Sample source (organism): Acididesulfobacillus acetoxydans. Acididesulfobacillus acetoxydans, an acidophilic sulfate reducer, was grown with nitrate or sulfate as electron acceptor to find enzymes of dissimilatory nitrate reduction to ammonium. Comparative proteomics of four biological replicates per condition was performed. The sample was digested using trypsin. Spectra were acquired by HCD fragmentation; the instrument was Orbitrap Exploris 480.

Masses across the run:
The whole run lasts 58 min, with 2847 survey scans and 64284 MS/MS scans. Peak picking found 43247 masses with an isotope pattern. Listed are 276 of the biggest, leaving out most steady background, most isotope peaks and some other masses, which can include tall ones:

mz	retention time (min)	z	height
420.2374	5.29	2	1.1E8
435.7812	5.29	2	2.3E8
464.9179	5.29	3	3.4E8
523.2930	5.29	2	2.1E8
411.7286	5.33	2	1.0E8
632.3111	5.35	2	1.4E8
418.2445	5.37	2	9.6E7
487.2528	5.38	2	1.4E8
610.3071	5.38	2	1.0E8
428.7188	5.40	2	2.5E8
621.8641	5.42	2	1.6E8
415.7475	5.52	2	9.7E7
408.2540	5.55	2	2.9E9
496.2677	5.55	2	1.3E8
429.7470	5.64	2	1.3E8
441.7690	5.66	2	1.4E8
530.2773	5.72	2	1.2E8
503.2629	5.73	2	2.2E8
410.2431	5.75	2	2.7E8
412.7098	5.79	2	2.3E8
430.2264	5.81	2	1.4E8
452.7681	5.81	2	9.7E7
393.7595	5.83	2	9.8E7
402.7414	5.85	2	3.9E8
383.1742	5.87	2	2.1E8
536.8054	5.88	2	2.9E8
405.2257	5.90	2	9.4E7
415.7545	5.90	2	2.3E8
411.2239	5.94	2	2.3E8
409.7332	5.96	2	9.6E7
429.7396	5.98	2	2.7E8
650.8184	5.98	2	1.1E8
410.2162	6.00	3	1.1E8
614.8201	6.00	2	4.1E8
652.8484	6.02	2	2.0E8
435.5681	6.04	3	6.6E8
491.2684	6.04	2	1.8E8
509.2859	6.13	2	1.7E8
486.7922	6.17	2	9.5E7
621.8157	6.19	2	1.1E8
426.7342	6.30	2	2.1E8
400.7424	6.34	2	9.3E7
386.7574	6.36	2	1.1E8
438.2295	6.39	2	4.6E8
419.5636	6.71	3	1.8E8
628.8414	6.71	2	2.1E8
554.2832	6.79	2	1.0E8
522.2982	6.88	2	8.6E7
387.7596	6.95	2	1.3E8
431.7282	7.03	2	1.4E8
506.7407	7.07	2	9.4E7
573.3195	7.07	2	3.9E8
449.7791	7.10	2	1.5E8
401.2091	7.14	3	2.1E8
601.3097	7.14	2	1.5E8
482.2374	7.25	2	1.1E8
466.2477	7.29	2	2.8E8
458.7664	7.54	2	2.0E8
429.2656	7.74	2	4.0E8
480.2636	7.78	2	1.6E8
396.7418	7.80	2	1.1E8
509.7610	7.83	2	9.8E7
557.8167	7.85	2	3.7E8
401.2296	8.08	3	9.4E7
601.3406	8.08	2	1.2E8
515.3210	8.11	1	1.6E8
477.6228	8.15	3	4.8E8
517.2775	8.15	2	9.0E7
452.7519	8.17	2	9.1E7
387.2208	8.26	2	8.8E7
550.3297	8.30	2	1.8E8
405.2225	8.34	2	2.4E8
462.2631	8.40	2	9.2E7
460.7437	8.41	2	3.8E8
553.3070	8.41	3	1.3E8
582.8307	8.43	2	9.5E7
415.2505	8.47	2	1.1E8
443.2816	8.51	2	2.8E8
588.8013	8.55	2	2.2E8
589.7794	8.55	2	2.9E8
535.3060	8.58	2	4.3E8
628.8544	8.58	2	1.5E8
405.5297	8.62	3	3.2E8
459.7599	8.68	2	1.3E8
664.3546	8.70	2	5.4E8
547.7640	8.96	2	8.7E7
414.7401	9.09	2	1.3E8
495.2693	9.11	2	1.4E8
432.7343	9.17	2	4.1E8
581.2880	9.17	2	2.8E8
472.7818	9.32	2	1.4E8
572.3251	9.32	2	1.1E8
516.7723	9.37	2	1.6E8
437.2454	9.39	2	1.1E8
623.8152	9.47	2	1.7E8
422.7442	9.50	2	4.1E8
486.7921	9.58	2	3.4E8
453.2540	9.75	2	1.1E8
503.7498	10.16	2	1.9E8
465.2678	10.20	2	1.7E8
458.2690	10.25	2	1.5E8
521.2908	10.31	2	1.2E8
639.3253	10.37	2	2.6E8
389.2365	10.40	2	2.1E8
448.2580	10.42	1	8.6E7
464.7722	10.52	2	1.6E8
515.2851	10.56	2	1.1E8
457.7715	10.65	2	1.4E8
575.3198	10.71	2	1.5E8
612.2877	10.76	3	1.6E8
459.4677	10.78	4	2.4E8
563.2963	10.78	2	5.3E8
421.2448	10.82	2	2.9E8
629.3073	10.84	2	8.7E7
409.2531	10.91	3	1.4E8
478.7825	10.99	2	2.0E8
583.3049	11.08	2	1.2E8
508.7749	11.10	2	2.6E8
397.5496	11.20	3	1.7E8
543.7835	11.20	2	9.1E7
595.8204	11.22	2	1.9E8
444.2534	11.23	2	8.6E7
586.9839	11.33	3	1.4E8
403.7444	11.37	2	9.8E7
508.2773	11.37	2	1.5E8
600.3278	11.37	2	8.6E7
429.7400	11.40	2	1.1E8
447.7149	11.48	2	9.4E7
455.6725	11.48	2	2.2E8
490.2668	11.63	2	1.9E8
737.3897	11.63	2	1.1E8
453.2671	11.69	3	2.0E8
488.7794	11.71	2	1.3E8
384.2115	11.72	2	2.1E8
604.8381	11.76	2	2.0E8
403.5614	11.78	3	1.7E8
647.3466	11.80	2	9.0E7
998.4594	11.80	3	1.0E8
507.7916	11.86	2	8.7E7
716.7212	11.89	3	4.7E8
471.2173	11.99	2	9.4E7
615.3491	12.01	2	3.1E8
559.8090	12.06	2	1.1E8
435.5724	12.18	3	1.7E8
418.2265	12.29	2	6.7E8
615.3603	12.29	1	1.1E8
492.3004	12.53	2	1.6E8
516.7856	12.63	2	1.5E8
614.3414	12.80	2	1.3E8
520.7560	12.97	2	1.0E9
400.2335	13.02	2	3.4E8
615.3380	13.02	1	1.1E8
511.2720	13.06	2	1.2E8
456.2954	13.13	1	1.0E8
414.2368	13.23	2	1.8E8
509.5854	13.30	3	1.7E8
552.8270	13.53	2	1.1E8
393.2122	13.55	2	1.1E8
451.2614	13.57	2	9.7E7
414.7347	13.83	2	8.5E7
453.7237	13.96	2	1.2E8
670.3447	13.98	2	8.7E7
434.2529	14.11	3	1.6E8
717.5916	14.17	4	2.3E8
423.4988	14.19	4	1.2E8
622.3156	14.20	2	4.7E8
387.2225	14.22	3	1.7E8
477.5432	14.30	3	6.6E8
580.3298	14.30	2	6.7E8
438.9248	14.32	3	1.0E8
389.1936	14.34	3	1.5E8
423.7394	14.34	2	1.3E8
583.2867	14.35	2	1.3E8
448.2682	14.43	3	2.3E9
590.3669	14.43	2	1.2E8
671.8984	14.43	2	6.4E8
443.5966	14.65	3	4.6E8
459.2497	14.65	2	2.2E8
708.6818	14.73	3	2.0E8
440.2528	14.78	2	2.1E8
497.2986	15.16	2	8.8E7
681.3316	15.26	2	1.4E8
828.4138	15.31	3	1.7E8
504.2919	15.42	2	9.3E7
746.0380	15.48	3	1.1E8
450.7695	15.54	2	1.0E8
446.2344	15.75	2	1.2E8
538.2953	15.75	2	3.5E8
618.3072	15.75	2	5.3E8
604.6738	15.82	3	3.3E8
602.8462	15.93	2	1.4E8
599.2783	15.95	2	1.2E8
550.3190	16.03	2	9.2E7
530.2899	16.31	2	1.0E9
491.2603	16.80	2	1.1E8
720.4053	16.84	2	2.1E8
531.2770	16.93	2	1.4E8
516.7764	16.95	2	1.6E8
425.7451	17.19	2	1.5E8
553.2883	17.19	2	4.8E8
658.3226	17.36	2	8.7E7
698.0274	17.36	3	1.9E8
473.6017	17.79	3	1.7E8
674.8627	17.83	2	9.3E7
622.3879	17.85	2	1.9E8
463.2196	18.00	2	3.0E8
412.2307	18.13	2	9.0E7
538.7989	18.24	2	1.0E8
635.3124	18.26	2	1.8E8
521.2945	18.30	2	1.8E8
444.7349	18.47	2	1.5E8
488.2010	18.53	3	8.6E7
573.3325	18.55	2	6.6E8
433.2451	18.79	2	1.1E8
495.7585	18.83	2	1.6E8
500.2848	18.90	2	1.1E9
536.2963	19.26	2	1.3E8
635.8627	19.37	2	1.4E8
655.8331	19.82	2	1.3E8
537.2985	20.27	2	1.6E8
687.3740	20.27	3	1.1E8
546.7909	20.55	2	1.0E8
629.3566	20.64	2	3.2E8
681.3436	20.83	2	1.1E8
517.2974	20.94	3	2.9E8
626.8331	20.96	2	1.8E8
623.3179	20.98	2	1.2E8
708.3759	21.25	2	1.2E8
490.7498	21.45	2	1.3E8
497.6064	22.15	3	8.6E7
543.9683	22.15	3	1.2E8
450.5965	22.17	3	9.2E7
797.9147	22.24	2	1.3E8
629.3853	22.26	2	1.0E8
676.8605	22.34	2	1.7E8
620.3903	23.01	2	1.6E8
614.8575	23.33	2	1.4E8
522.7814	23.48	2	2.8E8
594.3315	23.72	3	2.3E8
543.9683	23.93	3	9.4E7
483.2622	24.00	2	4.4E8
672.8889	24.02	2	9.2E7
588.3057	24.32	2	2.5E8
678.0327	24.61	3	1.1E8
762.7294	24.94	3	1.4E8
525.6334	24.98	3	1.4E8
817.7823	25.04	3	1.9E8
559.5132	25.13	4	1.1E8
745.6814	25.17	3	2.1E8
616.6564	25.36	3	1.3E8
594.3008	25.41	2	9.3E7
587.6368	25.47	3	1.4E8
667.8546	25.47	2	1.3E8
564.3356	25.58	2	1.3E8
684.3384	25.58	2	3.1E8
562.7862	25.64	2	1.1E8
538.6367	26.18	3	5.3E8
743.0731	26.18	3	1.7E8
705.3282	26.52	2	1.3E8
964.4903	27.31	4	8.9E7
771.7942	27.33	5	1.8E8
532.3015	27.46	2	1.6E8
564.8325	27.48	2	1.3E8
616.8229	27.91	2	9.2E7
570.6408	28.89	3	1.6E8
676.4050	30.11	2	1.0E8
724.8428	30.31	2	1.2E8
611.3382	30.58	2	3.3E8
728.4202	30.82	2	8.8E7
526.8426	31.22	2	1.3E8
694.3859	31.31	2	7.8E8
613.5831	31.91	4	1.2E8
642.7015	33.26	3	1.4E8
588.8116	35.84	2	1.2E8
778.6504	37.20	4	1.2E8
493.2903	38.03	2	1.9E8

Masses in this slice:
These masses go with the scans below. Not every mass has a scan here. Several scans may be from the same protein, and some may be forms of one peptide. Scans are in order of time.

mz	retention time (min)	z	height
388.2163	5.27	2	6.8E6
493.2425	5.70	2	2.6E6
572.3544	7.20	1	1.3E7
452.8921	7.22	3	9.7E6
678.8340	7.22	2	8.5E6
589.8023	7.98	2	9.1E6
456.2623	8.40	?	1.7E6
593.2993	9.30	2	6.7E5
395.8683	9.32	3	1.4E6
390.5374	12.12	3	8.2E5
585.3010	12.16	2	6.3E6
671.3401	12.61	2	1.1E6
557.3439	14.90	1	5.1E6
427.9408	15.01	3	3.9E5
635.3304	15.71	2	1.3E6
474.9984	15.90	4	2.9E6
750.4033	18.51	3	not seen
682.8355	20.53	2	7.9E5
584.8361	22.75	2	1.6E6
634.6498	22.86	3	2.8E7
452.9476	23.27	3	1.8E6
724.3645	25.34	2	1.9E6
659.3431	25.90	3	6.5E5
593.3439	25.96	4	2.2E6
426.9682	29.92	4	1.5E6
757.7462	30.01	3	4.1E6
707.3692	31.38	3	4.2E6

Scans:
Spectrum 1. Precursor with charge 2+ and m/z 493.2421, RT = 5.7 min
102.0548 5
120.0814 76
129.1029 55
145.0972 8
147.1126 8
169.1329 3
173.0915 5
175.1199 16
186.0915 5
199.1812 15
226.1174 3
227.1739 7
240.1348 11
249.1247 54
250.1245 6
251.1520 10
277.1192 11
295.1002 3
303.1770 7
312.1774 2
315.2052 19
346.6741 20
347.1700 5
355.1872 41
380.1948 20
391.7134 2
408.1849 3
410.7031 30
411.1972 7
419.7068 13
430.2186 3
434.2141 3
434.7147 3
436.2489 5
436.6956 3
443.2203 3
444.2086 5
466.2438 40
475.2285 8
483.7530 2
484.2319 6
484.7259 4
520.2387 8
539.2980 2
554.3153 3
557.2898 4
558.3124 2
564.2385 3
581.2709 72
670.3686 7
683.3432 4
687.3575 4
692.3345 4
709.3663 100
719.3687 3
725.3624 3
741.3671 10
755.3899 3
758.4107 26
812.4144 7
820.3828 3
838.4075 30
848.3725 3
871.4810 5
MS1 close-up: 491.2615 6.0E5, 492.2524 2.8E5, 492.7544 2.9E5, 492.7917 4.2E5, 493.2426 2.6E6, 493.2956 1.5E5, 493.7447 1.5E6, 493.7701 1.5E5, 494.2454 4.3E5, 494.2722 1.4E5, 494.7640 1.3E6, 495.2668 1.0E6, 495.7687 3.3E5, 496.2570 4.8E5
Peak labels:
  175.1199 y1
  303.1770 y2
  466.2438 y3
  581.2709 y4
  709.3663 y5
  355.1872 y5++
  838.4075 y6
  419.7068 y6++
  277.1192 b2
  520.2387 b4
  564.2385 y4-NH3
  692.3345 y5-NH3
  346.6741 y5-NH3++
  410.7031 y6-H2O++
  411.1972 y6-NH3++
  249.1247 a2
  484.2319 p-H2O++
  484.7259 p-NH3++
  102.0548 E immonium
  120.0814 F immonium
Likeliest peptide: FEKDYQR
Confidence: 99%

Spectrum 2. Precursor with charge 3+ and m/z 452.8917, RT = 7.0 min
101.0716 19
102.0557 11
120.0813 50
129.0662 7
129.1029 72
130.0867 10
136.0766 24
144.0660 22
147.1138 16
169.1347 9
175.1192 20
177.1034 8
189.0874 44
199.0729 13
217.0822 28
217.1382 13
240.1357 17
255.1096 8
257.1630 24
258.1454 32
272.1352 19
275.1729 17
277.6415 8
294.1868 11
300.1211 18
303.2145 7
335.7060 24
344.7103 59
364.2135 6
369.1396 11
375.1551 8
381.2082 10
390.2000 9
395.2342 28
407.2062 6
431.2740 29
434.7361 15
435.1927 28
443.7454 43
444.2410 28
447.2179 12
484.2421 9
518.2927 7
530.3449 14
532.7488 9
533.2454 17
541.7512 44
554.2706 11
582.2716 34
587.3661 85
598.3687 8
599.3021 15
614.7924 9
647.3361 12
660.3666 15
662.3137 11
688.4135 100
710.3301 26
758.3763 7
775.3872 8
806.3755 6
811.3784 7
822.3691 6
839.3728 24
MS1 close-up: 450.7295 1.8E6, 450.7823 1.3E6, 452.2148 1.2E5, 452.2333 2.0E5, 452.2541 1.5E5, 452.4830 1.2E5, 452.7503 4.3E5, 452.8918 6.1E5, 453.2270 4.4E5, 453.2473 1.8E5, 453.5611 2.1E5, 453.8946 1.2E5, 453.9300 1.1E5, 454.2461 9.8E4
Peak labels:
  147.1138 y1
  275.1729 y2
  390.2000 y3
  518.2927 y4
  647.3361 y5
  775.3872 y6
  272.1352 b2
  435.1927 b3
  582.2716 b4
  710.3301 b5
  839.3728 b6
  484.2421 b7++
  541.7512 b8++
  129.1029 y1-H2O
  130.0867 y1-NH3
  257.1630 y2-H2O
  258.1454 y2-NH3
  758.3763 y6-NH3
  255.1096 b2-NH3
  532.7488 b8-H2O++
  533.2454 b8-NH3++
  407.2062 a3
  554.2706 a4
  811.3784 a6
  447.2179 p-NH3+++
  101.0716 Q immonium
  102.0557 E immonium
  120.0813 F immonium
  136.0766 Y immonium
Likeliest peptide: DRYFQEKDQK
Confidence: 99%

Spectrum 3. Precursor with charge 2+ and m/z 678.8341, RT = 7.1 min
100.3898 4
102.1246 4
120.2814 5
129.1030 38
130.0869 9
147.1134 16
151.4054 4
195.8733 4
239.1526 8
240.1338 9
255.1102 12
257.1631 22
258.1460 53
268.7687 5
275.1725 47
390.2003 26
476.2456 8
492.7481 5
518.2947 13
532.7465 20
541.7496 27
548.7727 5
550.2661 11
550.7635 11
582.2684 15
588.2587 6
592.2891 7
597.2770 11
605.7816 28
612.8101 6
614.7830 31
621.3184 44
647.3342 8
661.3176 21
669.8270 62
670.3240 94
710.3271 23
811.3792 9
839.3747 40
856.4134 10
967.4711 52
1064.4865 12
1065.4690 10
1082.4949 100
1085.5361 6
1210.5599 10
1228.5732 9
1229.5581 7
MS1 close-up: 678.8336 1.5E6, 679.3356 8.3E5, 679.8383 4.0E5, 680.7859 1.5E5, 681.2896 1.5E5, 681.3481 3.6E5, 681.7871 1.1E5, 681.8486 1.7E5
Same neutral mass as scan 2, in a different charge state and at about the same time. Recurring here: scan 2's b5, b6, b8++, y1, y2, y3, y4 and y5.
Peak labels:
  147.1134 y1
  275.1725 y2
  390.2003 y3
  518.2947 y4
  647.3342 y5
  1085.5361 y8
  621.3184 y9++
  582.2684 b4
  710.3271 b5
  839.3747 b6
  967.4711 b7
  1082.4949 b8
  541.7496 b8++
  1210.5599 b9
  605.7816 b9++
  129.1030 y1-H2O
  130.0869 y1-NH3
  257.1631 y2-H2O
  258.1460 y2-NH3
  612.8101 y9-NH3++
  255.1102 b2-NH3
  1064.4865 b8-H2O
  1065.4690 b8-NH3
  532.7465 b8-H2O++
  811.3792 a6
  669.8270 p-H2O++
  670.3240 p-NH3++
Likeliest peptide: DRYFQEKDQK
Confidence: 99%

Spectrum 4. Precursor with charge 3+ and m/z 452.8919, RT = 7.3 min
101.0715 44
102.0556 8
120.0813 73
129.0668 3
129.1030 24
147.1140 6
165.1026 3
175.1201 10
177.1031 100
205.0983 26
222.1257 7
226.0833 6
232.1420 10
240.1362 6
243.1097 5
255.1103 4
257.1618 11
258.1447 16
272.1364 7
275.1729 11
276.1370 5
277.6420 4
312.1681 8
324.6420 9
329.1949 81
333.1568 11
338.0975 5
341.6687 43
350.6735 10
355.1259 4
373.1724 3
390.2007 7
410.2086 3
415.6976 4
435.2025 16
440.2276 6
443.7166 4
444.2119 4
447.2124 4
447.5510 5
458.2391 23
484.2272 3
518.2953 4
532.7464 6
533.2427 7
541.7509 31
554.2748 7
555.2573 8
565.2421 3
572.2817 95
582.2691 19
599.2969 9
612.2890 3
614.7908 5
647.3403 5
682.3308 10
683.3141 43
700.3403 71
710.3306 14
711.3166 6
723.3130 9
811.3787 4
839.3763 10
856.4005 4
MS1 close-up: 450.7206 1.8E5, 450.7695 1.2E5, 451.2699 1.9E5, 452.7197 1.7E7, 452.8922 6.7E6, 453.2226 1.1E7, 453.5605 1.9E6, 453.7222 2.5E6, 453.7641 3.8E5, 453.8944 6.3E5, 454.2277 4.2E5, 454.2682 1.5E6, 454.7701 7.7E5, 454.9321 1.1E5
Same neutral mass as scan 3, at another charge and at about the same time. Recurring here: scan 3's b5, b6, b8++, y1, y2, y3, y4 and y5.
Peak labels:
  147.1140 y1
  275.1729 y2
  390.2007 y3
  518.2953 y4
  647.3403 y5
  272.1364 b2
  435.2025 b3
  582.2691 b4
  710.3306 b5
  839.3763 b6
  541.7509 b8++
  129.1030 y1-H2O
  257.1618 y2-H2O
  258.1447 y2-NH3
  373.1724 y3-NH3
  255.1103 b2-NH3
  565.2421 b4-NH3
  532.7464 b8-H2O++
  533.2427 b8-NH3++
  554.2748 a4
  682.3308 a5
  811.3787 a6
  447.2124 p-NH3+++
  101.0715 Q immonium
  102.0556 E immonium
  120.0813 F immonium
  447.5510 p-NH3+++ M+1
Likeliest peptide: DRYFQEKDQK
Confidence: 99%
Another precursor seems to contribute: GFQNEPGR/2 at m/z 452.72, with y1 175.1201, b2 205.0983, y2 232.1420, y3 329.1949, b3 333.1568, y4 458.2391, y5 572.2817, y6 700.3403

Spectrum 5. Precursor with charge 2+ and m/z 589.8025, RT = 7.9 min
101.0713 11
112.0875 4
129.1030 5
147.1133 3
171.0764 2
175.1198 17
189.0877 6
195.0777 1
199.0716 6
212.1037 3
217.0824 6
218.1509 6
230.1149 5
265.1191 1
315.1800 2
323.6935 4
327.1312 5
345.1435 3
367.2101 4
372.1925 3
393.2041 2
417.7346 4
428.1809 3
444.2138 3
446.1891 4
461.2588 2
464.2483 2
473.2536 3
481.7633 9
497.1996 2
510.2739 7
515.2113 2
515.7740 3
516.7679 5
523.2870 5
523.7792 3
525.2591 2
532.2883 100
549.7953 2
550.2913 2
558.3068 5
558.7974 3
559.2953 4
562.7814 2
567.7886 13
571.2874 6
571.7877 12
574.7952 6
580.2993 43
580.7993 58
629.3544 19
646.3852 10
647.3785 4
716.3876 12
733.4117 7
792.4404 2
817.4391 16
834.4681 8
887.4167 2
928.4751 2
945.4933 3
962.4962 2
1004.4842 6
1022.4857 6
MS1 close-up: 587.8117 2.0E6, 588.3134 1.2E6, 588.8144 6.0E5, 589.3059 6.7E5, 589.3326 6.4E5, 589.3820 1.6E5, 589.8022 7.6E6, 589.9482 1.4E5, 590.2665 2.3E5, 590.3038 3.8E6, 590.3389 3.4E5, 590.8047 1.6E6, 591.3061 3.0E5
Peak labels:
  175.1198 y1
  646.3852 y5
  323.6935 y5++
  733.4117 y6
  367.2101 y6++
  834.4681 y7
  417.7346 y7++
  481.7633 y8++
  532.2883 y9++
  217.0824 b2
  345.1435 b3
  446.1891 b4
  1004.4842 b9
  461.2588 y3-NH3
  629.3544 y5-NH3
  315.1800 y5-NH3++
  716.3876 y6-NH3
  817.4391 y7-NH3
  945.4933 y8-NH3
  473.2536 y8-NH3++
  523.2870 y9-H2O++
  523.7792 y9-NH3++
  199.0716 b2-H2O
  327.1312 b3-H2O
  428.1809 b4-H2O
  515.2113 b5-H2O
  189.0877 a2
  580.7993 p-H2O++
  212.1037 internal TQ-H2O
  230.1149 internal TQ
  101.0713 Q immonium
  112.0875 R-NH3 immonium
Likeliest peptide: DTQTSPAFRR
Confidence: 99%

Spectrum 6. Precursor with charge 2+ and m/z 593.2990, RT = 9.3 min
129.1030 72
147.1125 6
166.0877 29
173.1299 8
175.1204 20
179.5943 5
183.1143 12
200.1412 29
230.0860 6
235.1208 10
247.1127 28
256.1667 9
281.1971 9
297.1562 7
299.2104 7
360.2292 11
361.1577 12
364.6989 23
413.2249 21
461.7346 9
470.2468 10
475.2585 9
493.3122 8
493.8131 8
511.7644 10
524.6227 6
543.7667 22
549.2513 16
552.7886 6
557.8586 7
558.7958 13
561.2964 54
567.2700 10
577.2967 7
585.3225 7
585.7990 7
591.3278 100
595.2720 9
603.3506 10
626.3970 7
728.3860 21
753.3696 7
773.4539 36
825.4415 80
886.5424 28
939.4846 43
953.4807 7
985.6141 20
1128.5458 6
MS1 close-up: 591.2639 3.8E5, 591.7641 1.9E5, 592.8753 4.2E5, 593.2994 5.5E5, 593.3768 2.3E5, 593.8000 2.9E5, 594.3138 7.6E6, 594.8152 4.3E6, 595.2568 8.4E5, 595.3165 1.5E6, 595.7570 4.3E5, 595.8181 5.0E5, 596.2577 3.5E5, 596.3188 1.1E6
Peak labels:
  175.1204 y1
  591.3278 y5
  728.3860 y6
  364.6989 y6++
  825.4415 y7
  413.2249 y7++
  939.4846 y8
  470.2468 y8++
  543.7667 y9++
  247.1127 b2
  361.1577 b3
  595.2720 b5
  461.7346 y8-NH3++
  511.7644 y9-CH4SO++
  183.1143 b2-CH4SO
  297.1562 b3-CH4SO
  561.2964 p-CH4SO++
  235.1208 internal PH
Likeliest peptide: VM(+15.99)NPHPFTAR
Confidence: 99%
Another precursor seems to contribute: AKVLGIKDVNK/2 at m/z 592.88, with y1 147.1125, b2 200.1412, b3 299.2104, y3 360.2292, y5 603.3506, y7 773.4539, y8 886.5424, y9 985.6141

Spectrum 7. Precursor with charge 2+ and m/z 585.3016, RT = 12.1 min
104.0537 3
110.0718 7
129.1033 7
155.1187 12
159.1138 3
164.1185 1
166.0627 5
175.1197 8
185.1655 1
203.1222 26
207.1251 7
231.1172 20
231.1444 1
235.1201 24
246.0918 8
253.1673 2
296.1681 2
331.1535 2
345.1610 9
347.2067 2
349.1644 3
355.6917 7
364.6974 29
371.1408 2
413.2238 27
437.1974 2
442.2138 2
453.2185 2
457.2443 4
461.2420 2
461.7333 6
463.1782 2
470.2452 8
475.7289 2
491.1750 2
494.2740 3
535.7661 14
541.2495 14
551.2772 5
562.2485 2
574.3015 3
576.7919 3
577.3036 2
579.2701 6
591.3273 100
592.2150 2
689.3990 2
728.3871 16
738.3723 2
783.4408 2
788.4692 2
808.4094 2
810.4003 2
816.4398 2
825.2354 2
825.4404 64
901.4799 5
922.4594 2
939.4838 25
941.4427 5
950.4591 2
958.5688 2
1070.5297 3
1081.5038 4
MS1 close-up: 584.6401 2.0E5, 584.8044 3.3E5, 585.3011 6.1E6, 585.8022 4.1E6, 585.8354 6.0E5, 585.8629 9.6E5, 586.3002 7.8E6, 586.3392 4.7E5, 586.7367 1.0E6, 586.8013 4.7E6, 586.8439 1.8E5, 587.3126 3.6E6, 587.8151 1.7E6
Compared with scan 6, the neutral mass is about 15.99 Da lighter. Recurring here: that scan's y1, y5, y6, y6++, y7, y7++, y8 and y8++. Shifted by that mass, divided by the ion's charge: that scan's b2 to 231.1172, b3 to 345.1610, b5 to 579.2701, y9++ to 535.7661.
Peak labels:
  175.1197 y1
  347.2067 y3
  494.2740 y4
  591.3273 y5
  296.1681 y5++
  728.3871 y6
  364.6974 y6++
  825.4404 y7
  413.2238 y7++
  939.4838 y8
  470.2452 y8++
  1070.5297 y9
  535.7661 y9++
  231.1172 b2
  345.1610 b3
  442.2138 b4
  579.2701 b5
  574.3015 y5-NH3
  355.6917 y6-H2O++
  808.4094 y7-NH3
  922.4594 y8-NH3
  461.2420 y8-H2O++
  461.7333 y8-NH3++
  562.2485 b5-NH3
  203.1222 a2
  551.2772 a5
  576.7919 p-NH3++
  207.1251 internal PH-CO
  235.1201 internal PH
  246.0918 internal MN
  349.1644 internal NPH
  104.0537 M immonium
  110.0718 H immonium
Likeliest peptide: VMNPHPFTAR
Confidence: 99%

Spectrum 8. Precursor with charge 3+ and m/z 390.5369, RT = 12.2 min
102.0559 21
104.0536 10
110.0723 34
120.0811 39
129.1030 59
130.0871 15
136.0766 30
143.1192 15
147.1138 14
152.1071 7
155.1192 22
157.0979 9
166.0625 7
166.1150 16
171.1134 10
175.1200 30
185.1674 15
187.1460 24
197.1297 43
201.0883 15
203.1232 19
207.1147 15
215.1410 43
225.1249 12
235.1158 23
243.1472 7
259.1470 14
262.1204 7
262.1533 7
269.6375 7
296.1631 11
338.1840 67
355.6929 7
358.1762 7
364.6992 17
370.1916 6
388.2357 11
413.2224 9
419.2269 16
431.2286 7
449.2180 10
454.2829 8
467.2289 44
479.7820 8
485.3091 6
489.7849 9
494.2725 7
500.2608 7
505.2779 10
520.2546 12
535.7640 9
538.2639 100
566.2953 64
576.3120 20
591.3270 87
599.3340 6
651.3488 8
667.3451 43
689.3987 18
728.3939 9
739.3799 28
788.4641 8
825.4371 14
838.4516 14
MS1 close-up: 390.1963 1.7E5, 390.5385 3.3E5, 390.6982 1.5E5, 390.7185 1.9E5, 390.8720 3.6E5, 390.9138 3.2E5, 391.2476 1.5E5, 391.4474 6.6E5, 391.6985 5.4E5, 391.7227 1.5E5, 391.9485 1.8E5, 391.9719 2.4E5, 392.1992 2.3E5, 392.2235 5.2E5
The same neutral mass as scan 7, in a different charge state and at about the same time. The peaks in common include that scan's y4, y5, y5++, y6, y6++, y7, y7++ and y9++.
Peak labels:
  175.1200 y1
  494.2725 y4
  591.3270 y5
  296.1631 y5++
  728.3939 y6
  364.6992 y6++
  825.4371 y7
  413.2224 y7++
  535.7640 y9++
  355.6929 y6-H2O++
  203.1232 a2
  104.0536 M immonium
  110.0723 H immonium
  120.0811 F immonium
Likeliest peptide: VMNPHPFTAR
Confidence: 99%

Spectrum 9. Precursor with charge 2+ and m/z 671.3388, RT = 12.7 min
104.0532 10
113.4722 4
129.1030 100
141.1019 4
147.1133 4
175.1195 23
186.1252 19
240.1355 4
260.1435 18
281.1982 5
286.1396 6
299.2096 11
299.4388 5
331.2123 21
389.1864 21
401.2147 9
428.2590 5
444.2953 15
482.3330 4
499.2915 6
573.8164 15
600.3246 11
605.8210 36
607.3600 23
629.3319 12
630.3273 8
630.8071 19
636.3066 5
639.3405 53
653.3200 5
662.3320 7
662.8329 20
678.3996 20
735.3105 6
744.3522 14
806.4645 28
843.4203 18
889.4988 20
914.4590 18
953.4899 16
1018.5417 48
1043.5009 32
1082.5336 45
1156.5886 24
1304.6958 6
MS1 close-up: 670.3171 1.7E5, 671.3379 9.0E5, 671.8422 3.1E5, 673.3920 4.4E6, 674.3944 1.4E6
Peak labels:
  175.1195 y1
  331.2123 y3
  444.2953 y4
  607.3600 y5
  678.3996 y6
  806.4645 y7
  953.4899 y8
  1082.5336 y9
  605.8210 y10++
  260.1435 b2
  389.1864 b3
  889.4988 y8-CH4SO
  1018.5417 y9-CH4SO
  573.8164 y10-CH4SO++
  639.3405 p-CH4SO++
  662.3320 p-H2O++
  662.8329 p-NH3++
  104.0532 M immonium
Likeliest peptide: MKEM(+15.99)QAYIGVR
Confidence: 99%
Another precursor seems to contribute: GKIEAVDVEPER/2 at m/z 671.36, with b2 186.1252, b3 299.2096, y3 401.2147, b5 499.2915, y5 629.3319, y6 744.3522, y7 843.4203, y8 914.4590, y9 1043.5009, y10 1156.5886

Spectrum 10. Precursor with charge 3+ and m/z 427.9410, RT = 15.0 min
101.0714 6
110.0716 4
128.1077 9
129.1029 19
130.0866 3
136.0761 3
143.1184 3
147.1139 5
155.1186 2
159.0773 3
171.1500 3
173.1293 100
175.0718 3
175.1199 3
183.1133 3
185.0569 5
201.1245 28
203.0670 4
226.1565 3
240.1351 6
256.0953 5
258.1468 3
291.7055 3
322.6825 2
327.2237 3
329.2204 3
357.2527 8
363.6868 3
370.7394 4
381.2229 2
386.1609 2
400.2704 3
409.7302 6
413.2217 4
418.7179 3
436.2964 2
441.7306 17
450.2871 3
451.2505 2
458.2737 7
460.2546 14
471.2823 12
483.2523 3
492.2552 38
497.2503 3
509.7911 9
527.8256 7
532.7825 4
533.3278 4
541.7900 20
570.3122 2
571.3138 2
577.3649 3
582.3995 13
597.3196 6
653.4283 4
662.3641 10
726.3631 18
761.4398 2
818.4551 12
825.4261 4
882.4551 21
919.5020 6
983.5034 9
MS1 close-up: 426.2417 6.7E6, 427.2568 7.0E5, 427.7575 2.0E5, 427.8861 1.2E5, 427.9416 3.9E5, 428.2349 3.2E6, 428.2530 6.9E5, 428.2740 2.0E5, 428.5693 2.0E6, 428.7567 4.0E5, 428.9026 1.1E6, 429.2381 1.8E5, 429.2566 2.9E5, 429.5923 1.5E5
Peak labels:
  175.1199 y1
  471.2823 y8++
  527.8256 y9++
  577.3649 y10++
Likeliest peptide: KVIPLSEAIRR
Confidence: 90%
Another precursor seems to contribute: TVVTGVEM(+15.99)FRK/3 at m/z 428.24, with y1 147.1139, b2 201.1245, y4 597.3196, y5 726.3631, y6 825.4261, y7 882.4551, y8 983.5034

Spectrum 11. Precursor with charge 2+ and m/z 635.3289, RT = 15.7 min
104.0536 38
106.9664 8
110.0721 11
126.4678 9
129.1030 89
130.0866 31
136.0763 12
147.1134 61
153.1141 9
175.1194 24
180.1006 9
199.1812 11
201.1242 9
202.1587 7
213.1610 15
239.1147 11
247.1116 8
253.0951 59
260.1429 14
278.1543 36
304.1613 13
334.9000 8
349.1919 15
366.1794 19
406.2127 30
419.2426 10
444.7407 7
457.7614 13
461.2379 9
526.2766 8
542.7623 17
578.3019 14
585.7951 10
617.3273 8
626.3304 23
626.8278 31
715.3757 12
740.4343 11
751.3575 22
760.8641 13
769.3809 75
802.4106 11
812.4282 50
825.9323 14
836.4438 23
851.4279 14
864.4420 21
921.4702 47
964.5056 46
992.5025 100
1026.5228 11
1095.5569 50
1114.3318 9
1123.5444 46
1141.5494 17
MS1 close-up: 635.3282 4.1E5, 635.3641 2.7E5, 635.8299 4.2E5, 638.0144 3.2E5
Peak labels:
  147.1134 y1
  278.1543 y2
  349.1919 y3
  406.2127 y4
  585.7951 y11++
  419.2426 b3
  751.3575 b7
  864.4420 b8
  921.4702 b9
  461.2379 b9++
  992.5025 b10
  1123.5444 b11
  129.1030 y1-H2O
  130.0866 y1-NH3
  260.1429 y2-H2O
  836.4438 a8
  964.5056 a10
  626.3304 p-H2O++
  201.1242 internal SI
  104.0536 M immonium
  136.0763 Y immonium
  626.8278 p-H2O++ M+1
Likeliest peptide: VYRGMGSIGAMK
Confidence: 99%

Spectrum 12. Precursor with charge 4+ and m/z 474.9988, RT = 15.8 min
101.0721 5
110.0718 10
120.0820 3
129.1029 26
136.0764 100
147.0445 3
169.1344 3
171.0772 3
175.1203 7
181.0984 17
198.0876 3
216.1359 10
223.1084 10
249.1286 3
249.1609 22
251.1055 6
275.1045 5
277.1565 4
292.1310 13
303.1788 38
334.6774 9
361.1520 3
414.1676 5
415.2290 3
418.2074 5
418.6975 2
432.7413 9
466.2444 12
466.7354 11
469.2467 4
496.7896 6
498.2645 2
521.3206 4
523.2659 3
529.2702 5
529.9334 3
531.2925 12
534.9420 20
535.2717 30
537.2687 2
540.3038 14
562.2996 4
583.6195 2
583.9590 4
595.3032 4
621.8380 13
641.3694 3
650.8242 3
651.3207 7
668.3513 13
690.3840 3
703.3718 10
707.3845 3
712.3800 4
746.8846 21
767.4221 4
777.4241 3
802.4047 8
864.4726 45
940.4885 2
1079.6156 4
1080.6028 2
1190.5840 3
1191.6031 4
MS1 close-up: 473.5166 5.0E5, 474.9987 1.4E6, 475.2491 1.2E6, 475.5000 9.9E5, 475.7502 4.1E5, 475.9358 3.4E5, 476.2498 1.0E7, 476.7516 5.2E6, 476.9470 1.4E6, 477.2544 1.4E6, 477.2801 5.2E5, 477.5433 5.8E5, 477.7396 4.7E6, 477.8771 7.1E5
Peak labels:
  175.1203 y1
  303.1788 y2
  418.2074 y3
  531.2925 y4
  668.3513 y5
  334.6774 y5++
  767.4221 y6
  864.4726 y7
  432.7413 y7++
  496.7896 y8++
  1079.6156 y9
  540.3038 y9++
  621.8380 y10++
  703.3718 y11++
  469.2467 y11+++
  746.8846 y12++
  498.2645 y12+++
  595.3032 y14+++
  277.1565 b2
  651.3207 y5-NH3
  802.4047 y13-NH3++
  249.1609 a2
  216.1359 internal SK
  223.1084 internal SY-CO
  251.1055 internal SY
  292.1310 internal YQ
  414.1676 internal SYY
  562.2996 internal PVHLD
  101.0721 Q immonium
  110.0718 H immonium
  136.0764 Y immonium
Likeliest peptide: IYQSYYSKPVHLDQR
Confidence: 99%

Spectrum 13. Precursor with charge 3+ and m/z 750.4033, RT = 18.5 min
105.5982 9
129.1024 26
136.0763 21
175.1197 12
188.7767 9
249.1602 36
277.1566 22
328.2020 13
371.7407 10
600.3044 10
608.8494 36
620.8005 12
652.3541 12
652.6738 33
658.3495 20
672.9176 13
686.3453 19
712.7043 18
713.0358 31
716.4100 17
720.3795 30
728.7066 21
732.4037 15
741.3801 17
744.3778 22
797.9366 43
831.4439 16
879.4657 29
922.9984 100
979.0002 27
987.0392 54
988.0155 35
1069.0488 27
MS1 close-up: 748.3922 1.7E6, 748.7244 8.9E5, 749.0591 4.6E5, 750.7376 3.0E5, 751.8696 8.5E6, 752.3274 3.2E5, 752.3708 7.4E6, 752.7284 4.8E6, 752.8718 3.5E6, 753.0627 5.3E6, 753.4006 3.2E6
Relative to scan 12, this peptide measures about 352.22 Da heavier. Shared peaks include scan 12's b2 and y1. Moved by the same mass, divided by the ion's charge: scan 12's y7++ to 608.8494 (y10++ here), y9++ to 716.4100 (y12++ here), y10++ to 797.9366 (y13++ here), y11++ to 879.4657 (y14++ here), y12++ to 922.9984 (y15++ here).
Peak labels:
  175.1197 y1
  328.2020 y5++
  608.8494 y10++
  716.4100 y12++
  797.9366 y13++
  879.4657 y14++
  922.9984 y15++
  987.0392 y16++
  658.3495 y16+++
  712.7043 y17+++
  277.1566 b2
  249.1602 a2
  136.0763 Y immonium
  713.0358 y17+++ M+1
Likeliest peptide: IYQSYYSKPVHLDQRVPR
Confidence: 90%

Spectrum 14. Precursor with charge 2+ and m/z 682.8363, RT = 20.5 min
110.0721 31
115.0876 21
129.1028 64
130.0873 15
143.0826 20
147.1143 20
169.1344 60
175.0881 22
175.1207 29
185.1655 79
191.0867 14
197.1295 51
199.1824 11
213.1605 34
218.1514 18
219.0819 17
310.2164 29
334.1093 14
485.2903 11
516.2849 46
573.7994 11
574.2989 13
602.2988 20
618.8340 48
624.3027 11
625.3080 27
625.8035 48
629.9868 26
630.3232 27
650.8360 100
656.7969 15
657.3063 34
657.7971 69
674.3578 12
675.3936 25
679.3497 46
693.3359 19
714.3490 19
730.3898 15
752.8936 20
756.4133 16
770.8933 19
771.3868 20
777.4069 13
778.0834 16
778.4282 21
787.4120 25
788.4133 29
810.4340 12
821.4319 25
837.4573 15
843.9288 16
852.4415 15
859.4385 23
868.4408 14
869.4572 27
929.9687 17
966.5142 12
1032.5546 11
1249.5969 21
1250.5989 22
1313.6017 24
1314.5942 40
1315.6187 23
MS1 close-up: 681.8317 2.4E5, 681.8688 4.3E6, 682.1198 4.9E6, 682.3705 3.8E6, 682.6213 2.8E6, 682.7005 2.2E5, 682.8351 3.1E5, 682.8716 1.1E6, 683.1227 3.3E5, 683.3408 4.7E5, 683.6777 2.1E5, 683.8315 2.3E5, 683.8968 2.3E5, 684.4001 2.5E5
Peak labels:
  175.1207 y1
  693.3359 y5
  821.4319 y6
  516.2849 y8++
  573.7994 y9++
  219.0819 b2
  334.1093 b3
  191.0867 a2
  650.8360 p-CH4SO++
  574.2989 y9++ M+1
Likeliest peptide: AM(+15.99)DPLKELM(+15.99)ER
Confidence: 90%

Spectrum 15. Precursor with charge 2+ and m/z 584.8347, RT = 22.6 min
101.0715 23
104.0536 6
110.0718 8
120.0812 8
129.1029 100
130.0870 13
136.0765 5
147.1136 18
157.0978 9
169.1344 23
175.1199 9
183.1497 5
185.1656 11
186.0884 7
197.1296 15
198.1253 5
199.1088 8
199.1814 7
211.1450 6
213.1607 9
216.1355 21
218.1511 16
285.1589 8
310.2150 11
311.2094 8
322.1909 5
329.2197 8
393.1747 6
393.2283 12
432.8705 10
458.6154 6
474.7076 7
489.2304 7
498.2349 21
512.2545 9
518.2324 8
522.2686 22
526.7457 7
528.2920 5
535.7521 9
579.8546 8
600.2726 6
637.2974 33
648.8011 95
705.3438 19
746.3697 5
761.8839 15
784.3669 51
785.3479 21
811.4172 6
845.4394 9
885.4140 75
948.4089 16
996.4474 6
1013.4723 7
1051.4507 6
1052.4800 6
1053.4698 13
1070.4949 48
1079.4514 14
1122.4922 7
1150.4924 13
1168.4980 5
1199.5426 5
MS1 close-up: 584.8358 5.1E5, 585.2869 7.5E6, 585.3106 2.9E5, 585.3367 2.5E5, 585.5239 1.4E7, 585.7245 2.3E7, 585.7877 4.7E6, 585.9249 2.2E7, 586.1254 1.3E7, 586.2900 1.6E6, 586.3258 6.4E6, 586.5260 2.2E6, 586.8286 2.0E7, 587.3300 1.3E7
Peak labels:
  147.1136 y1
  746.3697 y7
  845.4394 y8
  528.2920 y10++
  211.1450 b2
  129.1029 y1-H2O
  130.0870 y1-NH3
  183.1497 a2
  101.0715 Q immonium
Likeliest peptide: LPIVDAQGDLK
Confidence: 90%
Another precursor seems to contribute: VGQTFDEAFR/2 at m/z 585.29, with b2 157.0978, y1 175.1199, b3 285.1589, y2 322.1909, y3 393.2283, y4 522.2686, y5 637.2974, y6 784.3669, y7 885.4140, y8 1013.4723, y9 1070.4949

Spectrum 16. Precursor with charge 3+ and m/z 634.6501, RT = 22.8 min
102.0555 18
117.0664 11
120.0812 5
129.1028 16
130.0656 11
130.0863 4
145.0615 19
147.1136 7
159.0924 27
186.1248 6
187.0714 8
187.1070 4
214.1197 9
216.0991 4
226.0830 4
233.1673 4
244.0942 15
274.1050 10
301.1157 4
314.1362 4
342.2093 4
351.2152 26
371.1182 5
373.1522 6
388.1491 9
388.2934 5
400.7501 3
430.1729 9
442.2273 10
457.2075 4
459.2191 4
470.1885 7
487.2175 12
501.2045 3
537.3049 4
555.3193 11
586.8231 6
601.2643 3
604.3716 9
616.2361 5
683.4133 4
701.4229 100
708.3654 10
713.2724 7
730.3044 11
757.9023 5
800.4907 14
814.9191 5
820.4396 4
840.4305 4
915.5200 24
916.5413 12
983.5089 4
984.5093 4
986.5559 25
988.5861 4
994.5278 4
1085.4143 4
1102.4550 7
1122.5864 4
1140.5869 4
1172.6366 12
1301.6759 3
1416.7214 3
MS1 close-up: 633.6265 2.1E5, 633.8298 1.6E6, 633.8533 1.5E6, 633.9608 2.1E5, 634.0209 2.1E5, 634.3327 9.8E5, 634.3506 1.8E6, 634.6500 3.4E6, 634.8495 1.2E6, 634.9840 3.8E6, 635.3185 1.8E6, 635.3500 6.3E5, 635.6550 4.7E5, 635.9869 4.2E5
Peak labels:
  147.1136 y1
  388.2934 y3
  604.3716 y5
  701.4229 y6
  351.2152 y6++
  800.4907 y7
  400.7501 y7++
  915.5200 y8
  986.5559 y9
  1172.6366 y10
  586.8231 y10++
  1301.6759 y11
  708.3654 y12++
  757.9023 y13++
  814.9191 y14++
  145.0615 b2
  274.1050 b3
  388.1491 b4
  487.2175 b5
  601.2643 b6
  730.3044 b7
  1102.4550 b10
  129.1028 y1-H2O
  130.0863 y1-NH3
  683.4133 y6-H2O
  342.2093 y6-H2O++
  371.1182 b4-NH3
  470.1885 b5-NH3
  713.2724 b7-NH3
  1085.4143 b10-NH3
  117.0664 a2
  459.2191 a5
  186.1248 internal NV-CO
  187.0714 internal GE
  214.1197 internal NV
  216.0991 internal EN-CO
  226.0830 internal EN-H2O
  244.0942 internal EN
  301.1157 internal GEN
  314.1362 internal PSE
  373.1522 internal WAD
  430.1729 internal NEW
  457.2075 internal ENVN
  555.3193 internal PSEKL
  102.0555 E immonium
  159.0924 W immonium
Likeliest peptide: SGENVNEWADVPSEKLK
Confidence: 99%

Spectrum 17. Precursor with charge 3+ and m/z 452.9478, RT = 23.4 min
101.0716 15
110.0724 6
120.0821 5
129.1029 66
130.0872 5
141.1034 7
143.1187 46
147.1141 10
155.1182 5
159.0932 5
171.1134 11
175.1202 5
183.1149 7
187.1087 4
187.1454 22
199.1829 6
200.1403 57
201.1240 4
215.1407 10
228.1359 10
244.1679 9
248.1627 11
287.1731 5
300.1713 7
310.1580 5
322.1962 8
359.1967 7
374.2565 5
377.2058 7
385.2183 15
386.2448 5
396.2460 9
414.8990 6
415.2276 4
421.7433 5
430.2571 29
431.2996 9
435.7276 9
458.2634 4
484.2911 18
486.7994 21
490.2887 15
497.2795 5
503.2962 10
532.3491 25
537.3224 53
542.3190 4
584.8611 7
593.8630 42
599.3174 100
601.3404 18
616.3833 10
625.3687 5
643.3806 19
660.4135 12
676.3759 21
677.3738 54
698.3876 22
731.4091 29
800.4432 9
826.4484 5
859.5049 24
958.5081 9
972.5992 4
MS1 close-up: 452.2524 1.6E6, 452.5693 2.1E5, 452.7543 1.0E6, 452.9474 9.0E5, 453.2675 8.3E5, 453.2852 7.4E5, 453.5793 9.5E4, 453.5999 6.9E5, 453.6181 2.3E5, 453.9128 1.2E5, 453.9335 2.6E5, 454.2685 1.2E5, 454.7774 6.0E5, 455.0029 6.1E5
Peak labels:
  175.1202 y1
  374.2565 y3
  503.2962 y4
  616.3833 y5
  731.4091 y6
  859.5049 y7
  430.2571 y7++
  972.5992 y8
  486.7994 y8++
  537.3224 y9++
  593.8630 y10++
  396.2460 y10+++
  171.1134 b2
  421.7433 y7-NH3++
  584.8611 y10-H2O++
  143.1187 a2
  458.2634 internal TIKD
Likeliest peptide: GLITIKDIEKAR
Confidence: 99%
Another precursor seems to contribute: RIDVDVQTGKVK/3 at m/z 453.26, with y1 147.1141, y4 431.2996, b4 484.2911, y5 532.3491, b5 599.3174, b6 698.3876, b7 826.4484

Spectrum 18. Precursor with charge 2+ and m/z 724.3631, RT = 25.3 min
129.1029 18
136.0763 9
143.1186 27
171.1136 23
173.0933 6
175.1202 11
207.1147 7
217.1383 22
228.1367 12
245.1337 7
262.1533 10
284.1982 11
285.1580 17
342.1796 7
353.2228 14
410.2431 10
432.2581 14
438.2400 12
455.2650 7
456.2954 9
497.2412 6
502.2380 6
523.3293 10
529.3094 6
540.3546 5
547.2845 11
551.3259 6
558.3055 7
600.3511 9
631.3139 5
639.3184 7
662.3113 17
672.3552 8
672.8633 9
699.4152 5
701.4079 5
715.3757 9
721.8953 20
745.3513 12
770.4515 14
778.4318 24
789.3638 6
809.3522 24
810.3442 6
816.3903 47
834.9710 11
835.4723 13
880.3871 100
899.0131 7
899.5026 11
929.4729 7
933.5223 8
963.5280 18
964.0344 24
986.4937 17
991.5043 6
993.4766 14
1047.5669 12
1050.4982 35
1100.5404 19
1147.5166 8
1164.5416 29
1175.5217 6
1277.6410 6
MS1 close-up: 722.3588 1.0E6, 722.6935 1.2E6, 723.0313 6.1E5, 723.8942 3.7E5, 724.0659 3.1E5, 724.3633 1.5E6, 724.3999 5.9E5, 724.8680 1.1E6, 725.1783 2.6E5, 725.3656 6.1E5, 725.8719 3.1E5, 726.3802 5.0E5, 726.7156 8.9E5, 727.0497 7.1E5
Peak labels:
  175.1202 y1
  262.1533 y2
  432.2581 y4
  547.2845 y5
  662.3113 y6
  809.3522 y7
  880.3871 y8
  993.4766 y9
  497.2412 y9++
  1050.4982 y10
  1164.5416 y11
  639.3184 y12++
  171.1136 b2
  284.1982 b3
  455.2650 b5
  745.3513 y7-CH4SO
  816.3903 y8-CH4SO
  929.4729 y9-CH4SO
  986.4937 y10-CH4SO
  1100.5404 y11-CH4SO
  1147.5166 y11-NH3
  438.2400 b5-NH3
  551.3259 b6-NH3
  143.1186 a2
  228.1367 internal LN
  285.1580 internal LNG
Likeliest peptide: GILNGIAM(+15.99)DDAVSR
Confidence: 90%
Another precursor seems to contribute: TGAGLNYAVAGSLPR/2 at m/z 723.90, with y5 529.3094, y6 600.3511, y7 699.4152, y9 933.5223, y10 1047.5669

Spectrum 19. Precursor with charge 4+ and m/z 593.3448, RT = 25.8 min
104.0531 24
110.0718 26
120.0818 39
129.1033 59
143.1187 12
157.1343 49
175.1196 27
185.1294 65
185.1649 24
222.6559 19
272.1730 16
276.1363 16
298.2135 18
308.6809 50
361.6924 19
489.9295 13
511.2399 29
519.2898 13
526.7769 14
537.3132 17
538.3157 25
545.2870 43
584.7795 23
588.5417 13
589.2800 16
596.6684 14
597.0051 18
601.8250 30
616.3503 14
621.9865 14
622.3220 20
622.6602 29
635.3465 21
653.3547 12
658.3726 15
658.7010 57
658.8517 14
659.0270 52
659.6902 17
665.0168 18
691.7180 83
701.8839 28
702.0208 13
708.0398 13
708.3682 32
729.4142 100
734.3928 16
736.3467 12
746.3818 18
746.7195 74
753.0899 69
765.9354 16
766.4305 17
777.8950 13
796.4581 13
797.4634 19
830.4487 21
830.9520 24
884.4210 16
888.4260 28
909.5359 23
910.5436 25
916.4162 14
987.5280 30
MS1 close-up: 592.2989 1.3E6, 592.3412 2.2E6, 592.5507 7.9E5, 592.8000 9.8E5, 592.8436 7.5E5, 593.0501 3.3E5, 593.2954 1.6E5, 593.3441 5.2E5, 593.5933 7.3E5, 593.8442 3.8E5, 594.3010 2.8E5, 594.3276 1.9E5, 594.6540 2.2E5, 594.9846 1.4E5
Peak labels:
  175.1196 y1
  222.6559 y3++
  616.3503 y5
  308.6809 y5++
  545.2870 y10++
  601.8250 y11++
  658.3726 y12++
  701.8839 y13++
  765.9354 y14++
  830.4487 y15++
  596.6684 y16+++
  987.5280 y18++
  658.7010 y18+++
  691.7180 y19+++
  729.4142 y20+++
  753.0899 y21+++
  185.1294 b2
  298.2135 b3
  157.1343 a2
  597.0051 y16+++ M+1
  766.4305 y14++ M+1
  830.9520 y15++ M+1
Likeliest peptide: IALVADKEKSLLGTVTDGDIRR
Confidence: 99%

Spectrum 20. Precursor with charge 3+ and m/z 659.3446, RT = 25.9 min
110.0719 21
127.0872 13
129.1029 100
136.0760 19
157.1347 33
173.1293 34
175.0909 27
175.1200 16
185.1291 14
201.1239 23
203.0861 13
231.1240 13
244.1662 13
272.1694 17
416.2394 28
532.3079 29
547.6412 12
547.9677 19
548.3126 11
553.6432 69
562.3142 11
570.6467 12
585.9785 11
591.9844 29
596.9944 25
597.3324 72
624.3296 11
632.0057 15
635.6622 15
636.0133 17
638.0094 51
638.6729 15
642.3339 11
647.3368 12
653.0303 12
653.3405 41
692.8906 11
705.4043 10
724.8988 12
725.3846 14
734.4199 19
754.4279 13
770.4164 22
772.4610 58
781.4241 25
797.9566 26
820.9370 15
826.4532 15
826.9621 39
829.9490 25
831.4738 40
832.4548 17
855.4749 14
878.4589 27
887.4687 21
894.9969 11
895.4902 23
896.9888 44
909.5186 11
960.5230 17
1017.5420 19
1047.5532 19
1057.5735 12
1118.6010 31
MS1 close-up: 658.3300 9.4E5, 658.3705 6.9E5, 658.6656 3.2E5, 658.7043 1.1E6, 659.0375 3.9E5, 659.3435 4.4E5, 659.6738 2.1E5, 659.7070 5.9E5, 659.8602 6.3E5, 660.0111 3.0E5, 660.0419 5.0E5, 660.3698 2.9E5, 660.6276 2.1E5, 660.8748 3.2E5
Peak labels:
  175.1200 y1
  724.8988 y11++
  781.4241 y12++
  829.9490 y13++
  553.6432 y13+++
  887.4687 y14++
  591.9844 y14+++
  635.6622 y15+++
  203.0861 b2
  692.8906 y11-CH4SO++
  797.9566 y13-CH4SO++
  820.9370 y13-H2O++
  855.4749 y14-CH4SO++
  878.4589 y14-H2O++
  175.0909 a2
  638.0094 p-CH4SO+++
  653.3405 p-H2O+++
Likeliest peptide: AMDPLKELM(+15.99)ERTDRVR
Confidence: 90%
Another precursor seems to contribute: ALGDIKSFKGEPPVRYLS/3 at m/z 659.70, with b2 185.1291, y6 734.4199, y7 831.4738, b8 832.4548, y8 960.5230, y9 1017.5420

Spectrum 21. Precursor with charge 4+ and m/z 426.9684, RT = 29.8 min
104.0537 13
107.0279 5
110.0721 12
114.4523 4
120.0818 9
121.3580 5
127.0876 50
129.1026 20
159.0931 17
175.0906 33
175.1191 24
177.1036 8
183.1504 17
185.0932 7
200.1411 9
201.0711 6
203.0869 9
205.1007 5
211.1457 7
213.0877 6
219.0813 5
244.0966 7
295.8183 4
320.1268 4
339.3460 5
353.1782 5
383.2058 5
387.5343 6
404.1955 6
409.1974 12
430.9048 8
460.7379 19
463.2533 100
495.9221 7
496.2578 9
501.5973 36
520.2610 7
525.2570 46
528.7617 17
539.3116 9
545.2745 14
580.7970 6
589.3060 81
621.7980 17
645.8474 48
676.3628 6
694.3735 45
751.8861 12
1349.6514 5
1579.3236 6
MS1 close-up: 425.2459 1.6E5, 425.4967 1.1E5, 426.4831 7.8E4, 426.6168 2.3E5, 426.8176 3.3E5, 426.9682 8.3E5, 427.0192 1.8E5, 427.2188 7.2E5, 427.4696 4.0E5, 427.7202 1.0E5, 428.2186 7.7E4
Against scan 20, this peptide measures about 271.17 Da lighter. Shared peaks include that scan's b2 and y1. Shifted by that mass, divided by the ion's charge: that scan's y11++ to 589.3060 (y9++ here), y12++ to 645.8474 (y10++ here), y13++ to 694.3735 (y11++ here), y13+++ to 463.2533 (y11+++ here), y14++ to 751.8861 (y12++ here).
Peak labels:
  175.1191 y1
  404.1955 y6++
  460.7379 y7++
  525.2570 y8++
  589.3060 y9++
  645.8474 y10++
  430.9048 y10+++
  694.3735 y11++
  463.2533 y11+++
  751.8861 y12++
  501.5973 y12+++
  545.2745 y13+++
  203.0869 b2
  580.7970 y9-NH3++
  175.0906 a2
  183.1504 internal PL-CO
  185.0932 internal DP-CO
  211.1457 internal PL
  213.0877 internal DP
  104.0537 M immonium
Likeliest peptide: AMDPLKELMERTDR
Confidence: 99%

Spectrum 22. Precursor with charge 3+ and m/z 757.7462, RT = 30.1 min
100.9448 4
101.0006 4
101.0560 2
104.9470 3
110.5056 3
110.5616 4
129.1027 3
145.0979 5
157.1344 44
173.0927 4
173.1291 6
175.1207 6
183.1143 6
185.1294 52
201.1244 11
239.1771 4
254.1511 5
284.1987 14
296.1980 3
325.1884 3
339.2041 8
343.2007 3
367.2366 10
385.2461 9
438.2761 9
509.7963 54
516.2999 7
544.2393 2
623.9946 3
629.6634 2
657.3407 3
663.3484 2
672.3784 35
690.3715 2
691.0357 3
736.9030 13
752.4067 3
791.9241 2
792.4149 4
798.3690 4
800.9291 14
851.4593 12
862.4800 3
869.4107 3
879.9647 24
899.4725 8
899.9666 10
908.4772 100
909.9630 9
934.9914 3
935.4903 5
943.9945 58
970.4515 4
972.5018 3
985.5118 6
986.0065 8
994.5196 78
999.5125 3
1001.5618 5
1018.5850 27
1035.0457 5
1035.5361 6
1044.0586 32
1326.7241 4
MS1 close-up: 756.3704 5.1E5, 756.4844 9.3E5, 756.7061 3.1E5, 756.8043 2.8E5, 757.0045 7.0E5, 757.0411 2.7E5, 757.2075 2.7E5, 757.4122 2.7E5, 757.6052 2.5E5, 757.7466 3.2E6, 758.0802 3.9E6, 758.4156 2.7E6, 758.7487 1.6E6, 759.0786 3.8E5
Peak labels:
  175.1207 y1
  1018.5850 y8
  509.7963 y8++
  672.3784 y11++
  736.9030 y12++
  800.9291 y13++
  851.4593 y14++
  879.9647 y15++
  908.4772 y16++
  943.9945 y17++
  994.5196 y18++
  663.3484 y18+++
  1044.0586 y19++
  185.1294 b2
  284.1987 b3
  385.2461 b4
  1001.5618 y8-NH3
  1326.7241 y11-NH3
  791.9241 y13-H2O++
  792.4149 y13-NH3++
  899.4725 y16-H2O++
  899.9666 y16-NH3++
  934.9914 y17-H2O++
  935.4903 y17-NH3++
  985.5118 y18-H2O++
  986.0065 y18-NH3++
  1035.0457 y19-H2O++
  1035.5361 y19-NH3++
  367.2366 b4-H2O
  438.2761 b5-H2O
  157.1344 a2
  145.0979 internal TA-CO
  173.0927 internal TA
  173.1291 internal VT-CO
  183.1143 internal VT-H2O
  201.1244 internal VT
  516.2999 internal PVRY
Likeliest peptide: AIVTAGGTQEPIDPVRYLTNR
Confidence: 99%

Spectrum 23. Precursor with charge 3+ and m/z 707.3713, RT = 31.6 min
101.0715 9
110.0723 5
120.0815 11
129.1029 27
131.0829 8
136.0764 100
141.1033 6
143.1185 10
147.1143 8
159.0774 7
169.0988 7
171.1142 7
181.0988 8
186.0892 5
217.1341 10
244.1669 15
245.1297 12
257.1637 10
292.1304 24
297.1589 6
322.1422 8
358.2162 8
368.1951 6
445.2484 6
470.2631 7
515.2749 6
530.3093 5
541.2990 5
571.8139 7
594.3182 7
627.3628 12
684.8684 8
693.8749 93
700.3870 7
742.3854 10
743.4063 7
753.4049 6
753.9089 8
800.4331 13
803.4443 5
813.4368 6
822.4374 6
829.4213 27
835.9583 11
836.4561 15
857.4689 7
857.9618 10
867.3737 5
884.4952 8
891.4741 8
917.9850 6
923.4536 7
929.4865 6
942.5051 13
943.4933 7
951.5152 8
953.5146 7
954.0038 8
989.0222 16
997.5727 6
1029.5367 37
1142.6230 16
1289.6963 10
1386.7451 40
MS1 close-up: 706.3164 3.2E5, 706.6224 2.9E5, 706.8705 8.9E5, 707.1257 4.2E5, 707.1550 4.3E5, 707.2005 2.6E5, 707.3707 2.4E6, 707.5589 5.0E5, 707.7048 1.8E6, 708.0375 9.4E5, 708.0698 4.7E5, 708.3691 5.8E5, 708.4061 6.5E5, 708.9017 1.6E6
Peak labels:
  627.3628 y5
  742.3854 y6
  829.4213 y7
  942.5051 y8
  1029.5367 y9
  515.2749 y9++
  1142.6230 y10
  571.8139 y10++
  1289.6963 y11
  1386.7451 y12
  693.8749 y12++
  743.4063 y13++
  800.4331 y15++
  835.9583 y16++
  159.0774 b2
  322.1422 b3
  684.8684 y12-H2O++
  891.4741 y17-NH3++
  131.0829 a2
  186.0892 internal AGG
  217.1341 internal PF-CO
  245.1297 internal PF
  292.1304 internal YQ
  358.2162 internal PFL
  445.2484 internal PFLS
  101.0715 Q immonium
  110.0723 H immonium
  120.0815 F immonium
  136.0764 Y immonium
  836.4561 y16++ M+1
Likeliest peptide: SAYQAGGVPFLSISDHTLTR
Confidence: 99%

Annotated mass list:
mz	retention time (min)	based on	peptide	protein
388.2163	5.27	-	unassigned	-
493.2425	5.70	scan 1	FEKDYQR	guaB
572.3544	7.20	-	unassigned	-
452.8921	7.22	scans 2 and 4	DRYFQEKDQK	guaB
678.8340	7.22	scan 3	DRYFQEKDQK	guaB
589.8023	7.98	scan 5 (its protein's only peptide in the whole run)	DTQTSPAFRR	Uncharacterized protein (A0A8S0Y2V4) (rests on one peptide)
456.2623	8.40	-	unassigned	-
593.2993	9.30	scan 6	VM(+15.99)NPHPFTAR	Mannose-1-phosphate guanyltransferase (A0A8S0WA67)
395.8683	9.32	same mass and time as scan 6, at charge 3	VM(+15.99)NPHPFTAR	Mannose-1-phosphate guanyltransferase (A0A8S0WA67)
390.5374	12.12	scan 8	VMNPHPFTAR	Mannose-1-phosphate guanyltransferase (A0A8S0WA67)
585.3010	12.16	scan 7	VMNPHPFTAR	Mannose-1-phosphate guanyltransferase (A0A8S0WA67)
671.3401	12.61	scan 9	MKEM(+15.99)QAYIGVR	Peptidase M29 aminopeptidase II (A0A8S0W925)
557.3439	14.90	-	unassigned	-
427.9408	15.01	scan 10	KVIPLSEAIRR	3-oxoadipate CoA-transferase subunit A (A0A8S0XBD6)
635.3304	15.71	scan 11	VYRGMGSIGAMK	guaB
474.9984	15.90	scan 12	IYQSYYSKPVHLDQR	Peptidase M29 aminopeptidase II (A0A8S0W925)
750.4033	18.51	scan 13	IYQSYYSKPVHLDQRVPR	Peptidase M29 aminopeptidase II (A0A8S0W925)
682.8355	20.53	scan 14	AM(+15.99)DPLKELM(+15.99)ER	Peptidase M29 aminopeptidase II (A0A8S0W925)
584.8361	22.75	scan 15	LPIVDAQGDLK	guaB
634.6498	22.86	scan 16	SGENVNEWADVPSEKLK	Peptidase M29 aminopeptidase II (A0A8S0W925)
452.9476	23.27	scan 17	GLITIKDIEKAR	guaB
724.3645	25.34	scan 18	GILNGIAM(+15.99)DDAVSR	Mannose-1-phosphate guanyltransferase (A0A8S0WA67)
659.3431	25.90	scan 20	AMDPLKELM(+15.99)ERTDRVR	Peptidase M29 aminopeptidase II (A0A8S0W925)
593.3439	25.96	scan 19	IALVADKEKSLLGTVTDGDIRR	Mannose-1-phosphate guanyltransferase (A0A8S0WA67)
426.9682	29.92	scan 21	AMDPLKELMERTDR	Peptidase M29 aminopeptidase II (A0A8S0W925)
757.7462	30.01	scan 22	AIVTAGGTQEPIDPVRYLTNR	coaBC
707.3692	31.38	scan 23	SAYQAGGVPFLSISDHTLTR	Peptidase M29 aminopeptidase II (A0A8S0W925)

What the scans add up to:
- Scans 1, 2, 3, 4, 11, 15 and 17: 5 peptides of Inosine-5'-monophosphate dehydrogenase (guaB, A0A8S0VY11). These scans cover residues 141-147, 182-204, 383-394 and 399-408 of its 483 residues.
- Scans 6, 7, 8, 18 and 19: 3 peptides of Mannose-1-phosphate guanyltransferase (DEACI_2049, A0A8S0WA67). These scans cover residues 29-74 of its 356 residues.
- Scans 9, 12, 13, 14, 16, 20, 21 and 23: 8 peptides of Peptidase M29 aminopeptidase II (DEACI_1959, A0A8S0W925). These scans cover residues 44-63, 85-130 and 172-187 of its 372 residues.